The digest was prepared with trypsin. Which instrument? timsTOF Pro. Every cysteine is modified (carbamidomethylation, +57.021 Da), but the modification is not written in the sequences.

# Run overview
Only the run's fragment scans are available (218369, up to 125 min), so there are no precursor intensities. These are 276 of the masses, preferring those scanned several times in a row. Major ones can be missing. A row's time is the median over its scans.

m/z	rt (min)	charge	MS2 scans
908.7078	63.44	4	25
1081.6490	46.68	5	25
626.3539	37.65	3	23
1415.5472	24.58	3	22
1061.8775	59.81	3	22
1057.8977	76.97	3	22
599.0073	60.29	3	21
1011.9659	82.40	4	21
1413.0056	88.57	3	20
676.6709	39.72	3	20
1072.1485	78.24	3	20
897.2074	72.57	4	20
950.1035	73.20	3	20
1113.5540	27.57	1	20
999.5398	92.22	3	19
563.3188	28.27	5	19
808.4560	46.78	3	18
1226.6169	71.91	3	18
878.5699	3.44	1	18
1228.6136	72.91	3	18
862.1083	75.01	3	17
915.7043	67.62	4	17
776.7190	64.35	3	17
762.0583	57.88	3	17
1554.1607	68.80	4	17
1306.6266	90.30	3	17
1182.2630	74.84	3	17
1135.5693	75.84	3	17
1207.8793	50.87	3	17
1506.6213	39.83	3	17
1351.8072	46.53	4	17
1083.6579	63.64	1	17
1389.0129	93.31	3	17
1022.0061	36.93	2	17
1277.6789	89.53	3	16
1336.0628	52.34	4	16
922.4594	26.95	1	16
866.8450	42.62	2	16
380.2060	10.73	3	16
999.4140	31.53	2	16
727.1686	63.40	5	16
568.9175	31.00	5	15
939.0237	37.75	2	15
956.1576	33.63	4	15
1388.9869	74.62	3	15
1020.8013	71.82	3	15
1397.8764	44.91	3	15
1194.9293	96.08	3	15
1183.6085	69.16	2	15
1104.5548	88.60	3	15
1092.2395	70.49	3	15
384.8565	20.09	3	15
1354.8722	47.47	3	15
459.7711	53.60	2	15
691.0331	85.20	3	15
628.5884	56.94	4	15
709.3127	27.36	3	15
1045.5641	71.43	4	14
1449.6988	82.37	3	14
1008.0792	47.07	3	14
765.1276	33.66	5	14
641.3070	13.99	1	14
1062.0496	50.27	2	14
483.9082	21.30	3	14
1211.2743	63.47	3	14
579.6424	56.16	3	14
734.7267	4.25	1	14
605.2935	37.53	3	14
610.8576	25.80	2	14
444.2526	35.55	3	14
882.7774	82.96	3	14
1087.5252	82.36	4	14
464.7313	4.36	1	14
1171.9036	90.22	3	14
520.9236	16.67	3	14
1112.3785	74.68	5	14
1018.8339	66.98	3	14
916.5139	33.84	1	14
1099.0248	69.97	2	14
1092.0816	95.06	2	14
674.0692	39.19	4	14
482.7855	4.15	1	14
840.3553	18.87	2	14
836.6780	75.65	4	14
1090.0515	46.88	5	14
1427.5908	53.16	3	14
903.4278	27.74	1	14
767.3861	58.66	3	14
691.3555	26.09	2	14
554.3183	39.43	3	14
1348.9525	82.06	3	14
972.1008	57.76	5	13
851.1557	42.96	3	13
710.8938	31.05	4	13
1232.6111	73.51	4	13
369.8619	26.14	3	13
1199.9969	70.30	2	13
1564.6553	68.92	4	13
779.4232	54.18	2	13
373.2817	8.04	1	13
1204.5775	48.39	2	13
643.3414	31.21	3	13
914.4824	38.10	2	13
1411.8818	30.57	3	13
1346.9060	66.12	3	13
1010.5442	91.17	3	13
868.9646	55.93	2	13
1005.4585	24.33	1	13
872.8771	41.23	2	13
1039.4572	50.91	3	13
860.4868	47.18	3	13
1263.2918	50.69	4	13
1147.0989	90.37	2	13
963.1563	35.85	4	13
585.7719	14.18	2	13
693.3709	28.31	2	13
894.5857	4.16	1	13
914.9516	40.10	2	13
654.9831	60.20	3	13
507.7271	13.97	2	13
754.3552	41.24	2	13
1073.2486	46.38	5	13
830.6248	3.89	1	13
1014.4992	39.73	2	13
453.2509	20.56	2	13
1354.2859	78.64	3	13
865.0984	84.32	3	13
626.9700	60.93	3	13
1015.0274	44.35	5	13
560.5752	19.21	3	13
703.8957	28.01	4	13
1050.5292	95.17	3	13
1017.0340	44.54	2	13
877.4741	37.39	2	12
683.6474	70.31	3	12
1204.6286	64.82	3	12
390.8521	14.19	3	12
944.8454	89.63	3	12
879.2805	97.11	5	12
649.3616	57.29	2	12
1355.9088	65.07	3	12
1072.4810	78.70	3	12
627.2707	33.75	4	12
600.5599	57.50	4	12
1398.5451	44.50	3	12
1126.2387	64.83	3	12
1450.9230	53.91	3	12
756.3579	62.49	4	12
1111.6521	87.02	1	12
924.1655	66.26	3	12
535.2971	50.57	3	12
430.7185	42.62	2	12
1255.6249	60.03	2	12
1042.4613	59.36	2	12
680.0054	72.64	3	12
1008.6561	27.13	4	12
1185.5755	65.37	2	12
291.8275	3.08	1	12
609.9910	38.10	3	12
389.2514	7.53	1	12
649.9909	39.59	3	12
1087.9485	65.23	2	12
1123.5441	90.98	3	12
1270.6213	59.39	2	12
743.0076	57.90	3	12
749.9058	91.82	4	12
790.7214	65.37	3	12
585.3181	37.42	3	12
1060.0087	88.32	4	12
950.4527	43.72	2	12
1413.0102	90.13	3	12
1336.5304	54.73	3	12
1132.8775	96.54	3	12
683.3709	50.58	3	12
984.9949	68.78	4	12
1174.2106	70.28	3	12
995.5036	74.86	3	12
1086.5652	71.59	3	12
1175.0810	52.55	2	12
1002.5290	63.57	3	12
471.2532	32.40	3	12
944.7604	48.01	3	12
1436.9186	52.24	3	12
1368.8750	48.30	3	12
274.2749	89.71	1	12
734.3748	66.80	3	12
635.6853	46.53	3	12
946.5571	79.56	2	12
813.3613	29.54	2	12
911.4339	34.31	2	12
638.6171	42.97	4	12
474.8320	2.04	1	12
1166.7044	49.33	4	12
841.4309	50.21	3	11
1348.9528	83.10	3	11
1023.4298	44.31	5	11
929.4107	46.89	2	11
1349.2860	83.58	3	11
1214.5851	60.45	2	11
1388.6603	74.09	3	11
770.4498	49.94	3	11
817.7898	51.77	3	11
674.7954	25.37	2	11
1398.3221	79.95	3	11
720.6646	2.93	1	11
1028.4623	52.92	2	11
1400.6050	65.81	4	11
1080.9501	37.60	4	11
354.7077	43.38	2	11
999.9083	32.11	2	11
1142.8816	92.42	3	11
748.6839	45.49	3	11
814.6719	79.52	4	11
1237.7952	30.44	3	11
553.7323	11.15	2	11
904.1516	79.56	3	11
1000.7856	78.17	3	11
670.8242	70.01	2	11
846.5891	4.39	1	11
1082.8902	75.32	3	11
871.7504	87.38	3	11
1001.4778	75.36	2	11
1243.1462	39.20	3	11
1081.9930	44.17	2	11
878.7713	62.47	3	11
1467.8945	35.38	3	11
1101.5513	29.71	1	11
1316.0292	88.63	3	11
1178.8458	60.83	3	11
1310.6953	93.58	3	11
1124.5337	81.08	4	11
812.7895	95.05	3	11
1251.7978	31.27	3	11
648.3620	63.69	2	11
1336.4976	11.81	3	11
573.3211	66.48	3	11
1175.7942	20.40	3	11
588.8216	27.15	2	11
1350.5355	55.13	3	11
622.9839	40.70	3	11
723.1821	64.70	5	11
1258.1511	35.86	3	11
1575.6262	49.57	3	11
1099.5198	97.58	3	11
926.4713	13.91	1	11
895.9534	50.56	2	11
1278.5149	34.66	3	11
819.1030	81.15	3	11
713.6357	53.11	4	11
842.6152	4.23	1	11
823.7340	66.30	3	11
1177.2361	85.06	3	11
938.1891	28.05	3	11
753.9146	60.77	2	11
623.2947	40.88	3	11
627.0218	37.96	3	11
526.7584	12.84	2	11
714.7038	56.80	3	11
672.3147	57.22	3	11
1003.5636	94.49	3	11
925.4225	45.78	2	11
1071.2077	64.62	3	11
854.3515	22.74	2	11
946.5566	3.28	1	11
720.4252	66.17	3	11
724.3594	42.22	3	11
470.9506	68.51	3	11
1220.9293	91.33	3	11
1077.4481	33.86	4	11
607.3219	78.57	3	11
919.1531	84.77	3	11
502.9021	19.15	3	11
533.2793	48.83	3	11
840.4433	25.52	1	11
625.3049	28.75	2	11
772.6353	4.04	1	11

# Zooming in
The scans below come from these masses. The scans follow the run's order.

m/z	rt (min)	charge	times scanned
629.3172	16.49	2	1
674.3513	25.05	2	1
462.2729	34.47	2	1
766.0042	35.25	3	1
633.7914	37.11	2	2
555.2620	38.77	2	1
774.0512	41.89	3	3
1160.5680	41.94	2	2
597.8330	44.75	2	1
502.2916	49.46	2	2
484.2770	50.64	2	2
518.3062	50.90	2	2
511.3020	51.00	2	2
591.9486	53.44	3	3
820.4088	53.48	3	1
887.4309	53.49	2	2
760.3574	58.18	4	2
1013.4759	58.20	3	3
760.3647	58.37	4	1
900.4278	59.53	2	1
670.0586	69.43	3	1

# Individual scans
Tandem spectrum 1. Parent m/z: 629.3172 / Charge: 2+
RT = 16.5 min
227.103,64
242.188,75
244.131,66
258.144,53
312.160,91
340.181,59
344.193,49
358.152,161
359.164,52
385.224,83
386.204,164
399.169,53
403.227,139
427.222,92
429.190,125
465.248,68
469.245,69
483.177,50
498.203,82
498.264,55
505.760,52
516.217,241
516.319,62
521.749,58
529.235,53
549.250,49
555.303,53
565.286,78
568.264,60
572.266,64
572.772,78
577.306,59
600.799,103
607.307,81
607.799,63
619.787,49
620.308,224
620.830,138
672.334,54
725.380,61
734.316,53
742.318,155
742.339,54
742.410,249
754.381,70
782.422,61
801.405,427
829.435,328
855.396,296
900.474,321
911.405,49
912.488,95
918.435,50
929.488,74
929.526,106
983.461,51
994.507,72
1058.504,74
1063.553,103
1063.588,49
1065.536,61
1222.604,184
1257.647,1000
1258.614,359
Ions assigned: 403.227: y_3 +QQK | 516.319: y_4 +I | 742.410: y_6 +PE | 829.435: y_7 +S | 900.474: y_8 +A | 1063.553: y_9 +Y | 600.799: y_10++ +H | 358.152: b_3 +GHY | 429.190: b_4 +A | 516.217: b_5 +S | 742.318: b_7 +PE | 855.396: b_8 +I | 983.461: b_9 +Q | 258.144: y_2-NH3 | 386.204: y_3-NH3 | 725.380: y_6-NH3 | 498.203: b_5-H2O | 620.308: parent-H2O++ | 427.222: internal SPEI
Best match: GHYASPEIQQK
Estimated confidence: 99%
Other possibilities: none close

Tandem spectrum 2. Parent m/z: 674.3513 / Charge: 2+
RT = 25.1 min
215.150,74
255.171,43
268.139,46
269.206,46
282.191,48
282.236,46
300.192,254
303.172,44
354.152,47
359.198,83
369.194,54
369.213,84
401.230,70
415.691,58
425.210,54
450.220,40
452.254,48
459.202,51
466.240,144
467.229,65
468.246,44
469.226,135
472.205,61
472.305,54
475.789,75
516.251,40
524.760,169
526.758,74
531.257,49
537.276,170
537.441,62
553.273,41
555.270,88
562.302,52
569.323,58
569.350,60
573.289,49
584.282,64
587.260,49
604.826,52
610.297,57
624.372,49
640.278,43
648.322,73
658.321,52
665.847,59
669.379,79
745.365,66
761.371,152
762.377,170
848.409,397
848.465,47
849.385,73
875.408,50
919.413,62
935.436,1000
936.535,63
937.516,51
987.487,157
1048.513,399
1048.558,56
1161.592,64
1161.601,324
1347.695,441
Ions assigned: 303.172: y_2 +QR | 466.240: y_3 +Y | 537.276: y_4 +A | 761.371: y_6 +SH | 848.409: y_7 +S | 935.436: y_8 +S | 1048.513: y_9 +L | 524.760: y_9++ | 300.192: b_3 +TVV | 415.691: y_7-H2O++ | 516.251: y_9-NH3++ | 569.323: b_6-H2O | 665.847: parent-NH3++ | 1347.695: parent
Best match: TVVLSSSHAYQR
Estimated confidence: 99%
Other possibilities: none close

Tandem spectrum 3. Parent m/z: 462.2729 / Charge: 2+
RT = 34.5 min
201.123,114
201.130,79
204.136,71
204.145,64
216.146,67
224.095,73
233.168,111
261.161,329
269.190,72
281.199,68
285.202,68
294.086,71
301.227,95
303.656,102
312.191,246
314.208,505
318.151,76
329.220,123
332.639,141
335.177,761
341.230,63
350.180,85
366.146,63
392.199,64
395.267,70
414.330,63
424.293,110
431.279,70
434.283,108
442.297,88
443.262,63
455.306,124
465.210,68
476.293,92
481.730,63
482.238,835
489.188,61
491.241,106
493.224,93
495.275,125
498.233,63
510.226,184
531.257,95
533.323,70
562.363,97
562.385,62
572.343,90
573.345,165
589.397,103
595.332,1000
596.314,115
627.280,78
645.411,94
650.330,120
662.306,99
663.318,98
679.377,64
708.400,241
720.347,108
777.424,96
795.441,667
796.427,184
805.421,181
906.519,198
Ions assigned: 204.136: y_2 +GK | 335.177: y_3 +M | 482.238: y_4 +F | 595.332: y_5 +L | 708.400: y_6 +I | 795.441: y_7 +S | 329.220: b_3 +KSI | 442.297: b_4 +L | 777.424: b_7 +FMG | 318.151: y_3-NH3 | 465.210: y_4-NH3 | 312.191: b_3-NH3 | 424.293: b_4-H2O | 572.343: b_5-NH3 | 301.227: a_3 | 201.123: internal SI | 261.161: internal LF | 314.208: internal SIL | 392.199: internal LFM
Best match: KSILFMGK
Estimated confidence: 99%
Other possibilities: none close

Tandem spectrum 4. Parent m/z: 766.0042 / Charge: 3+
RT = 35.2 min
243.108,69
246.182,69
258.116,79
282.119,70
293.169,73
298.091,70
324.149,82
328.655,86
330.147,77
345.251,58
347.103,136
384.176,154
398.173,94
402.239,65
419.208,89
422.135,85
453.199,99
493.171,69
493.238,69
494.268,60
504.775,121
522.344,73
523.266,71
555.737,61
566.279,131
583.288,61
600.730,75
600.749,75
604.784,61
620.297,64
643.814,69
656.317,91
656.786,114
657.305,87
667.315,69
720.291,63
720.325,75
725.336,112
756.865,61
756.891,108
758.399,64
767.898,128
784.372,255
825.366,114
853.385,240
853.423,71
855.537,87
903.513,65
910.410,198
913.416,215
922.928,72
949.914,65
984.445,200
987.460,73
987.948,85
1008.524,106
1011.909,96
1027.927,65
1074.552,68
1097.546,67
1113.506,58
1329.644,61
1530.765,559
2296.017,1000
Ions assigned: 656.317: y_6 | 328.655: y_6++ | 784.372: y_7 +Q | 913.416: y_8 +E | 984.445: y_9 +A | 1097.546: y_10 +I | 720.325: y_19+++ | 324.149: b_2 +HW | 566.279: b_4 +EL | 667.315: b_5 +T | 853.385: b_7 +GE | 910.410: b_8 +G | 656.786: b_11++ +CEI | 384.176: y_7-NH3++ | 604.784: y_11-H2O++ | 2296.017: parent | 282.119: internal GSH | 347.103: internal EGC
Best match: HWELTGEGCEIAEQGSHEAR
Estimated confidence: 99%
Other possibilities: none close

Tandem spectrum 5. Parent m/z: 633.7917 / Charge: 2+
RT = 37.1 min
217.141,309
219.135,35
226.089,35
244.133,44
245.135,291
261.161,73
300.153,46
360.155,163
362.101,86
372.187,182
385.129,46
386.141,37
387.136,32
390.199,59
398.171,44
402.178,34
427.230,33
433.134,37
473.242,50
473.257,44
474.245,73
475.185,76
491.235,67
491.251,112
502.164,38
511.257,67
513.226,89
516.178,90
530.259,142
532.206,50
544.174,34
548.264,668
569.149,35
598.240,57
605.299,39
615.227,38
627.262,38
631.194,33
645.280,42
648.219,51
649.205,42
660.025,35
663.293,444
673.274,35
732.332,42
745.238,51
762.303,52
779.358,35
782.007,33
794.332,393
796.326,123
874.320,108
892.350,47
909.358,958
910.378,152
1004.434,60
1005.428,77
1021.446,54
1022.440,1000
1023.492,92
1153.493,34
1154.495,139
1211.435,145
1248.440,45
Ions assigned: 261.161: y_2 +NK | 390.199: y_3 +E | 491.251: y_4 +T | 548.264: y_5 +G | 663.293: y_6 +D | 794.332: y_7 +M | 909.358: y_8 +D | 1022.440: y_9 +L | 1153.493: y_10 +M | 245.135: b_2 +LM | 473.242: b_4 +LD | 244.133: y_2-NH3 | 372.187: y_3-H2O | 530.259: y_5-H2O | 645.280: y_6-H2O | 892.350: y_8-NH3 | 1004.434: y_9-H2O | 1005.428: y_9-NH3 | 217.141: a_2 | 362.101: internal DMD | 475.185: internal LDMD
Best match: LMLDMDGTENK
Estimated confidence: 50%
Other possibilities: IMLDMDGTENK (50%)
The sequence fits with Ile and with Leu.

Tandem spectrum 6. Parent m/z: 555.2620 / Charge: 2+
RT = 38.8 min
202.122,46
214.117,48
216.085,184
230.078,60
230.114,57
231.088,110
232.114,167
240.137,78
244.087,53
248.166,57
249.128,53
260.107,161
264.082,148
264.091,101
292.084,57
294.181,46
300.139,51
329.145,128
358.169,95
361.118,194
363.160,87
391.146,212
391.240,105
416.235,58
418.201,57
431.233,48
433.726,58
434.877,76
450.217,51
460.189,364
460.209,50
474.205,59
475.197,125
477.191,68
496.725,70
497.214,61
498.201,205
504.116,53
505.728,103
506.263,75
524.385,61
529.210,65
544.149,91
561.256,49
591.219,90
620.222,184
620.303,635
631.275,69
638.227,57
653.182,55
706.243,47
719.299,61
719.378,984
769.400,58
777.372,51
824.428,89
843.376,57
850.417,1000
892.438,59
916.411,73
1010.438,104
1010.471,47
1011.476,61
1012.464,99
Ions assigned: 391.240: y_3 +MLK | 506.263: y_4 +D | 620.303: y_5 +N | 719.378: y_6 +V | 850.417: y_7 +M | 1010.438: y_8 +C | 505.728: y_8++ | 260.107: b_2 +VC | 391.146: b_3 +M | 719.299: b_6 +VND | 496.725: y_8-H2O++ | 497.214: y_8-NH3++ | 232.114: a_2 | 214.117: internal VN | 230.078: internal ND | 329.145: internal VND | 361.118: internal NDM | 460.189: internal MVND | 474.205: internal NDML
Best match: VCMVNDMLK
Estimated confidence: 99%
Other possibilities: none close

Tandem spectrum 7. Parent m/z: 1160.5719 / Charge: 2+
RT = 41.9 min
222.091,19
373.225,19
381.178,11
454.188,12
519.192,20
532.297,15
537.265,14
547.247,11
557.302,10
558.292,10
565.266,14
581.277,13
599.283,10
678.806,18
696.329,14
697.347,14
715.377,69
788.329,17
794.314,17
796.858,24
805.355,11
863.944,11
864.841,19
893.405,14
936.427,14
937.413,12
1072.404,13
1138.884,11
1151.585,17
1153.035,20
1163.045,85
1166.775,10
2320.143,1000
Ions assigned: 373.225: y_3 +TPR | 715.377: y_7 | 565.266: b_5 | 936.427: b_8 +EEI | 547.247: b_5-H2O | 537.265: a_5 | 1151.585: parent-H2O++ | 2320.143: parent
Best match: GKSEYEEILQSNNLPSSATPR
Estimated confidence: 60%
Other possibilities: other (40%)

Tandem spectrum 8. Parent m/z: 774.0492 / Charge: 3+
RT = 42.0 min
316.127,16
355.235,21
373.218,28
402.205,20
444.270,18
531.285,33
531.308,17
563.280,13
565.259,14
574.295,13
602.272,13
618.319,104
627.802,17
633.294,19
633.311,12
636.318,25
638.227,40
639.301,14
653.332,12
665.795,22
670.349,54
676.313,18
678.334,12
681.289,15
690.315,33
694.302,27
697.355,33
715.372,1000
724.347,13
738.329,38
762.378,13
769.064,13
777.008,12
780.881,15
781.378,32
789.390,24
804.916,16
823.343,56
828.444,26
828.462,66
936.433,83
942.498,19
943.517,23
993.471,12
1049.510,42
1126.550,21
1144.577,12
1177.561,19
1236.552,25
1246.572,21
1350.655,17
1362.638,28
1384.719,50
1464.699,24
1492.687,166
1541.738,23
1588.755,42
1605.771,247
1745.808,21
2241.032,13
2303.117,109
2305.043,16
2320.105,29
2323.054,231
Ions assigned: 373.218: y_3 +TPR | 531.285: y_5 +SA | 618.319: y_6 +S | 715.372: y_7 +P | 828.462: y_8 +L | 942.498: y_9 +N | 636.318: y_12++ +QSN | 1384.719: y_13 +L | 565.259: b_5 | 694.302: b_6 +E | 823.343: b_7 +E | 936.433: b_8 +I | 1049.510: b_9 +L | 1177.561: b_10 +Q | 1492.687: b_13 +SNN | 1605.771: b_14 +L | 697.355: y_7-H2O | 1126.550: y_11-NH3 | 563.280: y_11-H2O++ | 627.802: y_12-NH3++ | 804.916: y_15-H2O++ | 738.329: b_13-NH3++ | 1588.755: b_14-NH3 | 1464.699: a_13 | 355.235: internal ILQ
Best match: GKSEYEEILQSNNLPSSATPR
Estimated confidence: 99%
Other possibilities: none close

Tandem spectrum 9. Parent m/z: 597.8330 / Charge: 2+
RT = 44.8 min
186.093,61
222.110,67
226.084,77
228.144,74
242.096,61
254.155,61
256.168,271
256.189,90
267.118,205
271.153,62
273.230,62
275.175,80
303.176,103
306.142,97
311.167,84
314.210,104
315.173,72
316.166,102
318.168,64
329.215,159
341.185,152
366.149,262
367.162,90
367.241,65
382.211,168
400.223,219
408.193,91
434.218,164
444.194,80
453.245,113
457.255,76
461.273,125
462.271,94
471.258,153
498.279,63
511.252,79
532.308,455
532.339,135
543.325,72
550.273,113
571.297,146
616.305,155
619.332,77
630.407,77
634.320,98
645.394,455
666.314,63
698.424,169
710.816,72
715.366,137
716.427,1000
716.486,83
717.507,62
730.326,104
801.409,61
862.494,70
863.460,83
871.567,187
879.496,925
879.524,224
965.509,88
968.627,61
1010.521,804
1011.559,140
Ions assigned: 461.273: y_4 | 532.308: y_5 +A | 645.394: y_6 +L | 716.427: y_7 +A | 879.496: y_8 +Y | 1010.521: y_9 +M | 316.166: b_3 +AIM | 550.273: b_5 +YA | 329.215: y_3-H2O | 698.424: y_7-H2O | 366.149: internal MYA | 408.193: internal IMY
Best match: AIMYALANTVK
Estimated confidence: 99%
Other possibilities: none close

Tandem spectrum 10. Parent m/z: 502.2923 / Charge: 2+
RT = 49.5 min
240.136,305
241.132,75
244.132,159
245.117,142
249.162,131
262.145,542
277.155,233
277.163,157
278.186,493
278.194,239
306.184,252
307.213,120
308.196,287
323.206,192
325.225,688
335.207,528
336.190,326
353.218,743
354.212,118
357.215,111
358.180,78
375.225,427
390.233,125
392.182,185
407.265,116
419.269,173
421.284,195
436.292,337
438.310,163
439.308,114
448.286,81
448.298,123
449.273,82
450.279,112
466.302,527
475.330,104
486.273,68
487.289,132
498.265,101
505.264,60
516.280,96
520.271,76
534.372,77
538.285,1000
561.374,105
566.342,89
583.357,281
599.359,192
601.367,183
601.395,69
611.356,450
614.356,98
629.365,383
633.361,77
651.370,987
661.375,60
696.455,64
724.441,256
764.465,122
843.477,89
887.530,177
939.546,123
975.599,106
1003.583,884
Ions assigned: 375.225: y_3 +LDK | 538.285: y_4 +Y | 651.370: y_5 +L | 764.465: y_6 +I | 240.136: b_3 +GS(-18.01)L | 353.218: b_4 +I | 466.302: b_5 +L | 629.365: b_6 +Y | 244.132: y_2-H2O | 245.117: y_2-NH3 | 357.215: y_3-H2O | 520.271: y_4-H2O | 633.361: y_5-H2O | 335.207: b_4-H2O | 448.286: b_5-H2O | 611.356: b_6-H2O | 724.441: b_7-H2O | 325.225: a_4 | 438.310: a_5 | 601.367: a_6 | 1003.583: parent | 249.162: internal LY-CO | 277.155: internal LY | 392.182: internal YLD | 505.264: internal LYLD
Best match: GS(-18.01)LILYLDK
Estimated confidence: 85%
Other possibilities: other (15%)

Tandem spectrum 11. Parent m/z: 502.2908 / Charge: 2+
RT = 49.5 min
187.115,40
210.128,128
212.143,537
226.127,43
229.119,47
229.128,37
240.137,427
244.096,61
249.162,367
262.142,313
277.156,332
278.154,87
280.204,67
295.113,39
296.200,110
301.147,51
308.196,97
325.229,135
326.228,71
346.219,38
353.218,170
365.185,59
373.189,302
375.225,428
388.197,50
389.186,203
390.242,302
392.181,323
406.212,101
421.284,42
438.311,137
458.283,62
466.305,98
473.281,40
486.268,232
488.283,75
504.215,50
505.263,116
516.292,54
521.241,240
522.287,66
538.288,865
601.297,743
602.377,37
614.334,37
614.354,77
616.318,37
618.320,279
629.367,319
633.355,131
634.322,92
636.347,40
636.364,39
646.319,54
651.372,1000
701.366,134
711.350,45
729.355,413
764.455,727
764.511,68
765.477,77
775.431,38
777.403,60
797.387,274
Same precursor as scan 10 and at about the same time. The peaks in common include that scan's b_3, b_4, b_5, b_6, y_3, y_4, y_5 and y_6.
Ions assigned: 262.142: y_2 +DK | 375.225: y_3 +L | 538.288: y_4 +Y | 651.372: y_5 +L | 764.455: y_6 +I | 240.137: b_3 +GS(-18.01)L | 353.218: b_4 +I | 466.305: b_5 +L | 629.367: b_6 +Y | 633.355: y_5-H2O | 212.143: a_3 | 438.311: a_5 | 229.119: internal LD | 249.162: internal LY-CO | 277.156: internal LY | 296.200: internal S(-18.01)LI | 390.242: internal ILY | 392.181: internal YLD | 505.263: internal LYLD
Best match: GS(-18.01)LILYLDK
Estimated confidence: 85%
Other possibilities: other (15%)

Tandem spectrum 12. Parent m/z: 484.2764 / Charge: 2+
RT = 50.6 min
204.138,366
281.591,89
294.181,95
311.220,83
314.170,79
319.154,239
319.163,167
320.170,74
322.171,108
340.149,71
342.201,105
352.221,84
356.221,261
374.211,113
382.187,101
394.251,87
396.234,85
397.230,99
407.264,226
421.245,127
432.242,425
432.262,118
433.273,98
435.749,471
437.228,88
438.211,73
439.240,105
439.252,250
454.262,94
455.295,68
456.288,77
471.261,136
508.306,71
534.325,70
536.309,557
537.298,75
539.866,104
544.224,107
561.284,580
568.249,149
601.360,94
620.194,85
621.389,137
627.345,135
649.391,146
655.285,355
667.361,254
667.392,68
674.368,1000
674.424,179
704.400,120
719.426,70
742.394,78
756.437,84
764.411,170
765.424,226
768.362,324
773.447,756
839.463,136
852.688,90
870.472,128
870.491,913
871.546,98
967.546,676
Ions assigned: 204.138: y_2 +GK | 319.163: y_3 +D | 432.242: y_4 +L | 561.284: y_5 +E | 674.368: y_6 +L | 773.447: y_7 +V | 870.491: y_8 +P | 435.749: y_8++ | 294.181: b_3 +PPV | 407.264: b_4 +L | 536.309: b_5 +E | 649.391: b_6 +L | 764.411: b_7 +D | 967.546: parent | 342.201: internal VLE | 439.252: internal PVLE | 667.361: internal PVLELD
Best match: PPVLELDGK
Estimated confidence: 99%
Other possibilities: none close

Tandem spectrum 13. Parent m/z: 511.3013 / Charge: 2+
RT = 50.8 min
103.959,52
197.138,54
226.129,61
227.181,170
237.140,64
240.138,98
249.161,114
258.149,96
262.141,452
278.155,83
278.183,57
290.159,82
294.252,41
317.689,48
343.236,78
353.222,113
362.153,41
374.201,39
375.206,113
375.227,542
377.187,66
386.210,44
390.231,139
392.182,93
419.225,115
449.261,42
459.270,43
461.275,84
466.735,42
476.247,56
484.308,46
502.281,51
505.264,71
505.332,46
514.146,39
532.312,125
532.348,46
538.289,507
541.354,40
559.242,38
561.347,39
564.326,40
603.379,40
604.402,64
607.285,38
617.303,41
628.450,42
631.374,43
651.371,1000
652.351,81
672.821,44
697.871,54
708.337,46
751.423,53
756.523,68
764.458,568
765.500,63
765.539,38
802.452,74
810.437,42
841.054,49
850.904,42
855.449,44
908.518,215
Relative to scan 10, the neutral mass is about 18.02 Da heavier. The peaks in common include scan 10's y_3, y_4, y_5 and y_6. Moved by the same mass: scan 10's b_3 to 258.149, b_5 to 484.308.
Ions assigned: 262.141: y_2 +DK | 375.227: y_3 +L | 538.289: y_4 +Y | 651.371: y_5 +L | 764.458: y_6 +I | 258.149: b_3 +GSL | 484.308: b_5 +IL | 240.138: b_3-H2O | 353.222: b_4-H2O | 392.182: internal YLD | 505.264: internal LYLD
Best match: GSLILYLDK
Estimated confidence: 95%
Other possibilities: none close

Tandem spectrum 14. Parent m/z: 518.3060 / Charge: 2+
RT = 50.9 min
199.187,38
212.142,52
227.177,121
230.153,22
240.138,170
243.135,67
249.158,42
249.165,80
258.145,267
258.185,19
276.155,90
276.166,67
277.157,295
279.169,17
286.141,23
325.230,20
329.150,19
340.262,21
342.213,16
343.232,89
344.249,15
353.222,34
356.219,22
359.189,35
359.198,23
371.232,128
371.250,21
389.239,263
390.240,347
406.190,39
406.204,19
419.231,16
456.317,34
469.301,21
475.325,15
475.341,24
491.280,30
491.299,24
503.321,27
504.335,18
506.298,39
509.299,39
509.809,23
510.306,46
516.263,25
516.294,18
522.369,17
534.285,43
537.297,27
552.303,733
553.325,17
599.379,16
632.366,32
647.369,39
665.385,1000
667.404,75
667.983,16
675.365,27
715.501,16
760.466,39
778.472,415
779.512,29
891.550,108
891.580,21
Ions assigned: -
Best match: none found

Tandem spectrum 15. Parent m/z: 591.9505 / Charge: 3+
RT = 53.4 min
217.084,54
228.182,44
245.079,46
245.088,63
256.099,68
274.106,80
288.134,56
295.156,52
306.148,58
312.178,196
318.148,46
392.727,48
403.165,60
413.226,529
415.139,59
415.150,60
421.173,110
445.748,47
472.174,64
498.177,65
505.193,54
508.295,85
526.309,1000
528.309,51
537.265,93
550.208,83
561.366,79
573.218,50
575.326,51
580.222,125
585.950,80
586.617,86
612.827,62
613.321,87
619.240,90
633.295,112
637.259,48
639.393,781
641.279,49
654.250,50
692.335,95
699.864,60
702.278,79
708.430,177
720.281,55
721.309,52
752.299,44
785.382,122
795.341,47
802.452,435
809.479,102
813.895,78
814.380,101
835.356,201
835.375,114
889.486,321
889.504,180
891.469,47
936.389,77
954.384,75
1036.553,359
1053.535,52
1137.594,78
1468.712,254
Ions assigned: 312.178: y_2 +HR | 413.226: y_3 +T | 526.309: y_4 +L | 639.393: y_5 +I | 802.452: y_6 +Y | 889.486: y_7 +S | 1036.553: y_8 +F | 1137.594: y_9 +T | 612.827: y_10++ +S | 1468.712: y_12 +DE | 785.382: y_13++ +T | 813.895: y_14++ +G | 306.148: b_3 +FGT | 421.173: b_4 +D | 550.208: b_5 +E | 295.156: y_2-NH3 | 508.295: y_4-H2O | 392.727: y_6-H2O++ | 288.134: b_3-H2O | 403.165: b_4-H2O | 619.240: b_6-H2O | 720.281: b_7-H2O | 954.384: b_9-H2O | 585.950: parent-H2O+++ | 217.084: internal TD
Best match: FGTDESTFSYILTHR
Estimated confidence: 99%
Other possibilities: none close

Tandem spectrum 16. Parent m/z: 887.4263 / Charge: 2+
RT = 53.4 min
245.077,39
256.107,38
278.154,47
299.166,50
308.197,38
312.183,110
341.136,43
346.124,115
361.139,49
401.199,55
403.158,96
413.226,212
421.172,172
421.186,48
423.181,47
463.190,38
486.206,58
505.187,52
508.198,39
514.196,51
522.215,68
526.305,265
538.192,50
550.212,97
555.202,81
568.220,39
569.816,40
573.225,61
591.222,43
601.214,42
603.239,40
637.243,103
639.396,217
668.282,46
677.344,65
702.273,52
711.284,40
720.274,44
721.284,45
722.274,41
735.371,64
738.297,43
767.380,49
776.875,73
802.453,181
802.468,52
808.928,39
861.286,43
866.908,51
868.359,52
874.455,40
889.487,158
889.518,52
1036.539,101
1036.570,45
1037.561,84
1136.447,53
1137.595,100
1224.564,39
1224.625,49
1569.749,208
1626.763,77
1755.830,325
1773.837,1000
The same neutral mass as scan 15, at another charge and at about the same time. Shared peaks include scan 15's y_2, y_3, y_4, y_5, y_6, y_7, y_8 and y_9.
Ions assigned: 312.183: y_2 +HR | 413.226: y_3 +T | 526.305: y_4 +L | 639.396: y_5 +I | 802.453: y_6 +Y | 889.487: y_7 +S | 1036.570: y_8 +F | 1137.595: y_9 +T | 1224.625: y_10 +S | 677.344: y_11++ +E | 1569.749: y_13 +TD | 1626.763: y_14 +G | 421.172: b_4 | 550.212: b_5 +E | 637.243: b_6 +S | 738.297: b_7 +T | 776.875: y_13-NH3++ | 403.158: b_4-H2O | 720.274: b_7-H2O | 278.154: a_3 | 522.215: a_5 | 1773.837: parent | 245.077: internal DE | 346.124: internal TDE
Best match: FGTDESTFSYILTHR
Estimated confidence: 99%
Other possibilities: none close

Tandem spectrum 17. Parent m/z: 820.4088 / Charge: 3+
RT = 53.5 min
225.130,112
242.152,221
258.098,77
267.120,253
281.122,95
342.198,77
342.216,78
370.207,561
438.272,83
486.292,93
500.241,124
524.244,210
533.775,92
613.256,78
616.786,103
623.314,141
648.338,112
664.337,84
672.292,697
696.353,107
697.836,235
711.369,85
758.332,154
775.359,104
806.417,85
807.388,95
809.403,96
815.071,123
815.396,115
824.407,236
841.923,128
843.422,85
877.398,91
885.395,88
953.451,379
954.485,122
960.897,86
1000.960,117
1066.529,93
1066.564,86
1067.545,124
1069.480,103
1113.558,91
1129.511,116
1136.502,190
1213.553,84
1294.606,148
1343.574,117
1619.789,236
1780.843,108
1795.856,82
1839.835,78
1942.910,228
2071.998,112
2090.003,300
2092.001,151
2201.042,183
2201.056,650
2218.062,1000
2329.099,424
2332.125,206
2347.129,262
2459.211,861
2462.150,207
Ions assigned: 438.272: y_3 +YKK | 696.353: y_5 +EE | 824.407: y_6 +Q | 953.451: y_7 +E | 1066.529: y_8 +L | 533.775: y_8++ | 1795.856: y_14 | 1942.910: y_15 +F | 2090.003: y_16 +F | 2218.062: y_17 +Q | 242.152: b_2 +LQ | 370.207: b_3 +Q | 664.337: b_5 +FF | 1294.606: b_10 | 806.417: y_6-H2O | 807.388: y_6-NH3 | 648.338: y_10-NH3++ | 2071.998: y_16-H2O | 2201.042: y_17-NH3 | 2329.099: y_18-NH3 | 500.241: b_4-NH3 | 1129.511: b_9-H2O | 809.403: b_13-H2O++ | 342.216: a_3 | 342.198: internal VLE
Best match: LQQFFNHTMFVLEQEEYKK
Estimated confidence: 99%
Other possibilities: none close

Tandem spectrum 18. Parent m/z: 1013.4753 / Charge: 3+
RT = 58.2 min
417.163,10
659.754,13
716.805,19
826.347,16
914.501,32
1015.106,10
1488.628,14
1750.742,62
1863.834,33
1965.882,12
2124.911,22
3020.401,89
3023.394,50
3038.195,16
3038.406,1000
Ions assigned: 914.501: y_9 | 417.163: b_3 +(+27.99)-HNH | 659.754: b_10++ | 1488.628: b_12 +LG | 826.347: b_13++ +Y | 1750.742: b_14 +V | 1863.834: b_15 +L | 2124.911: b_17 +TC | 3038.406: parent
Best match: (+27.99)-HNHGFMWNEHLGYVLTCPSNLGTGLR
Estimated confidence: 35%
Other possibilities: other (65%)

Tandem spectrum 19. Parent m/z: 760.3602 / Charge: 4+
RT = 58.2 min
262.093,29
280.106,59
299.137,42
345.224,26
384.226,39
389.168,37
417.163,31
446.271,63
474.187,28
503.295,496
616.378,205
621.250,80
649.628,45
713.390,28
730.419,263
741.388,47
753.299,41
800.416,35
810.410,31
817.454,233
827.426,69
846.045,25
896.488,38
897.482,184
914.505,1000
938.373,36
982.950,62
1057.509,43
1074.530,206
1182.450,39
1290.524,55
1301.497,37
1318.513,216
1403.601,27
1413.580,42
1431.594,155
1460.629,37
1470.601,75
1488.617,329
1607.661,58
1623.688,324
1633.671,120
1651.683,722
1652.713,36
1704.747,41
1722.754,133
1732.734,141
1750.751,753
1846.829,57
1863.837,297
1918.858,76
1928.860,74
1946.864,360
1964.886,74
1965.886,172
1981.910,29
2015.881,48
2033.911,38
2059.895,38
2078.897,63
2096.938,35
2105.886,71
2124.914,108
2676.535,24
Ions assigned: 345.224: y_3 +GLR | 446.271: y_4 +T | 503.295: y_5 +G | 616.378: y_6 +L | 730.419: y_7 +N | 817.454: y_8 +S | 914.505: y_9 +P | 1074.530: y_10 +C | 280.106: b_2 +(+27.99)-HN | 417.163: b_3 +H | 474.187: b_4 +G | 621.250: b_5 +F | 938.373: b_7 +MW | 1318.513: b_10 +NEH | 1431.594: b_11 +L | 1488.617: b_12 +G | 1651.683: b_13 +Y | 1750.751: b_14 +V | 1863.837: b_15 +L | 1964.886: b_16 +T | 982.950: b_16++ | 2124.914: b_17 +C | 846.045: b_21+++ | 713.390: y_7-NH3 | 800.416: y_8-NH3 | 896.488: y_9-H2O | 897.482: y_9-NH3 | 1057.509: y_10-NH3 | 262.093: b_2-H2O | 1301.497: b_10-NH3 | 1413.580: b_11-H2O | 1470.601: b_12-H2O | 1633.671: b_13-H2O | 1732.734: b_14-H2O | 1846.829: b_15-NH3 | 1946.864: b_16-H2O | 389.168: a_3 | 1290.524: a_10 | 1403.601: a_11 | 1460.629: a_12 | 1623.688: a_13 | 1722.754: a_14 | 299.137: internal PSN | 1965.886: b_16 isotope
Best match: (+27.99)-HNHGFMWNEHLGYVLTCPSNLGTGLR
Estimated confidence: 90%
Other possibilities: none close

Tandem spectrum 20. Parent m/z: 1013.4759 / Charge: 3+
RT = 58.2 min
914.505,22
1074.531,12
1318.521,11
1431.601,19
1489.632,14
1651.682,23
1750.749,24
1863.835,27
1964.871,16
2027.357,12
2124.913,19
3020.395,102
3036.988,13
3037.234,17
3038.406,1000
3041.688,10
Ions assigned: 914.505: y_9 | 1074.531: y_10 +C | 1318.521: b_10 | 1431.601: b_11 +L | 1651.682: b_13 +GY | 1750.749: b_14 +V | 1863.835: b_15 +L | 1964.871: b_16 +T | 2124.913: b_17 +C | 3038.406: parent
Best match: (+27.99)-HNHGFMWNEHLGYVLTCPSNLGTGLR
Estimated confidence: 30%
Other possibilities: other (70%)

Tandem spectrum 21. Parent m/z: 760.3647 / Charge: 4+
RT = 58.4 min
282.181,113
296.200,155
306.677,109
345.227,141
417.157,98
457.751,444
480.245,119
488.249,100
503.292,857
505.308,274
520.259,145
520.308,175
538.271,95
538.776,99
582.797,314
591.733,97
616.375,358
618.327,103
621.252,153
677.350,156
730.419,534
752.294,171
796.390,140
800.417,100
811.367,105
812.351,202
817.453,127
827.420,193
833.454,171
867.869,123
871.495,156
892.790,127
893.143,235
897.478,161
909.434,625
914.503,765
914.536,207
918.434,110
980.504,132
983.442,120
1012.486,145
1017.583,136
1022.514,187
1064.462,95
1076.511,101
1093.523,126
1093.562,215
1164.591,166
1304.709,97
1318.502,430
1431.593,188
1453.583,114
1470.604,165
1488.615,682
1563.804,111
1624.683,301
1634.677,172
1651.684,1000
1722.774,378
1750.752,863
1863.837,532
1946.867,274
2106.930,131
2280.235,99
The same precursor as scan 19 and at about the same time. The peaks in common include scan 19's b_14, b_15, y_3, y_5, y_6, y_7, y_8 and y_9.
Ions assigned: 345.227: y_3 +GLR | 503.292: y_5 +GT | 616.375: y_6 +L | 730.419: y_7 +N | 817.453: y_8 +S | 914.503: y_9 +P | 457.751: y_9++ | 417.157: b_3 +(+27.99)-HNH | 621.252: b_5 +GF | 752.294: b_6 +M | 1318.502: b_10 | 1431.593: b_11 +L | 1488.615: b_12 +G | 1651.684: b_13 +Y | 1750.752: b_14 +V | 1863.837: b_15 +L | 800.417: y_8-NH3 | 897.478: y_9-NH3 | 1470.604: b_12-H2O | 1634.677: b_13-NH3 | 1946.867: b_16-H2O | 2106.930: b_17-H2O
Best match: (+27.99)-HNHGFMWNEHLGYVLTCPSNLGTGLR
Estimated confidence: 85%
Other possibilities: other (15%)

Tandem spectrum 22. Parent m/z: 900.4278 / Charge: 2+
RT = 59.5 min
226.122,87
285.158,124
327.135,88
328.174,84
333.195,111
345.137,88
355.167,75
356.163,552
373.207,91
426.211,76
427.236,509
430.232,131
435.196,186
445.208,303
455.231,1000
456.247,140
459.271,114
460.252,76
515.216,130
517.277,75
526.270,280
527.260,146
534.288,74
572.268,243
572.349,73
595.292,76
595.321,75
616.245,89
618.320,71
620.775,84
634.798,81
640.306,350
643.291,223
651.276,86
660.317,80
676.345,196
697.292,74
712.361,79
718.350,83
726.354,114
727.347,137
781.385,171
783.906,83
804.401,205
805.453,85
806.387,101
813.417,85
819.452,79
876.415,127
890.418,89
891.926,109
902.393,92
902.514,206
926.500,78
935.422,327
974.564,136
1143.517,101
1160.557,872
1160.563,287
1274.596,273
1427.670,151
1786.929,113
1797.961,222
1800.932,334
Ions assigned: 435.196: y_3 +MER | 676.345: y_5 +QL | 804.401: y_6 +Q | 1160.557: y_9 +PQM | 1274.596: y_10 +N | 356.163: b_3 +(-17.03)-QMI | 455.231: b_4 +V | 526.270: b_5 +A | 640.306: b_6 +N | 1143.517: y_9-NH3 | 572.268: y_9-NH3++ | 1427.670: y_12-NH3 | 328.174: a_3 | 427.236: a_4 | 891.926: parent-NH3++ | 726.354: internal PQMQQL
Best match: (-17.03)-QMIVANPQMQQLMER
Estimated confidence: 90%
Other possibilities: none close

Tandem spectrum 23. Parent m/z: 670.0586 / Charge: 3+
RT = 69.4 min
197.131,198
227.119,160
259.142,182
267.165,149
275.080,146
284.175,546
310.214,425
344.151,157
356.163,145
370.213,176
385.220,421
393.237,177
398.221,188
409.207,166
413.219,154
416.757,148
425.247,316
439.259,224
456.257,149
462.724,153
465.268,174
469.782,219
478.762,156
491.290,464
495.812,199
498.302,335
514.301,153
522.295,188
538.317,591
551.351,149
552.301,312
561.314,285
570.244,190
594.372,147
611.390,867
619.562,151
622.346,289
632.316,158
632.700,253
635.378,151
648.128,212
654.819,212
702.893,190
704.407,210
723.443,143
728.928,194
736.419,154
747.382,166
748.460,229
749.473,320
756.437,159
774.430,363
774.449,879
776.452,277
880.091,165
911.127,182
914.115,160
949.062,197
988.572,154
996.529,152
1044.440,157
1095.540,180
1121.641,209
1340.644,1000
Ions assigned: 284.175: y_2 +HK | 385.220: y_3 +T | 498.302: y_4 +L | 611.390: y_5 +I | 774.449: y_6 +Y | 988.572: y_8 +TL | 310.214: b_3 +LPV | 538.317: b_5 +ID | 635.378: b_6 +P | 748.460: b_7 +L | 1121.641: b_11 | 594.372: y_5-NH3 | 756.437: y_6-H2O | 622.346: y_11-NH3++ | 491.290: internal TLYI | 522.295: internal PVIDP
Best match: LPVIDPLTGNTLYILTHK
Estimated confidence: 98%
Other possibilities: none close

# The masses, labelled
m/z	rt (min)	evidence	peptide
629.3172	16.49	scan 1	GHYASPEIQQK
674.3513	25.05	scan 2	TVVLSSSHAYQR
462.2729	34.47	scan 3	KSILFMGK
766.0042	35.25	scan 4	HWELTGEGCEIAEQGSHEAR
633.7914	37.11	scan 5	LMLDMDGTENK (I or L uncertain)
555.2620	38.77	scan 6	VCMVNDMLK
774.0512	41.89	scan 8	GKSEYEEILQSNNLPSSATPR
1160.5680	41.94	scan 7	GKSEYEEILQSNNLPSSATPR (uncertain)
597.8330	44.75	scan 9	AIMYALANTVK
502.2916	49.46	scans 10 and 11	GS(-18.01)LILYLDK
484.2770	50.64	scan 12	PPVLELDGK
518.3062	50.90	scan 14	not assigned
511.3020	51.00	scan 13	GSLILYLDK
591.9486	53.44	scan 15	FGTDESTFSYILTHR
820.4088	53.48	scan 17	LQQFFNHTMFVLEQEEYKK
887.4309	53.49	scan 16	FGTDESTFSYILTHR
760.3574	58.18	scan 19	(+27.99)-HNHGFMWNEHLGYVLTCPSNLGTGLR
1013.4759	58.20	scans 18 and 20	(+27.99)-HNHGFMWNEHLGYVLTCPSNLGTGLR (only a guess)
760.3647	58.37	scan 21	(+27.99)-HNHGFMWNEHLGYVLTCPSNLGTGLR
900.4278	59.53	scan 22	(-17.03)-QMIVANPQMQQLMER
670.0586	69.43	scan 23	LPVIDPLTGNTLYILTHK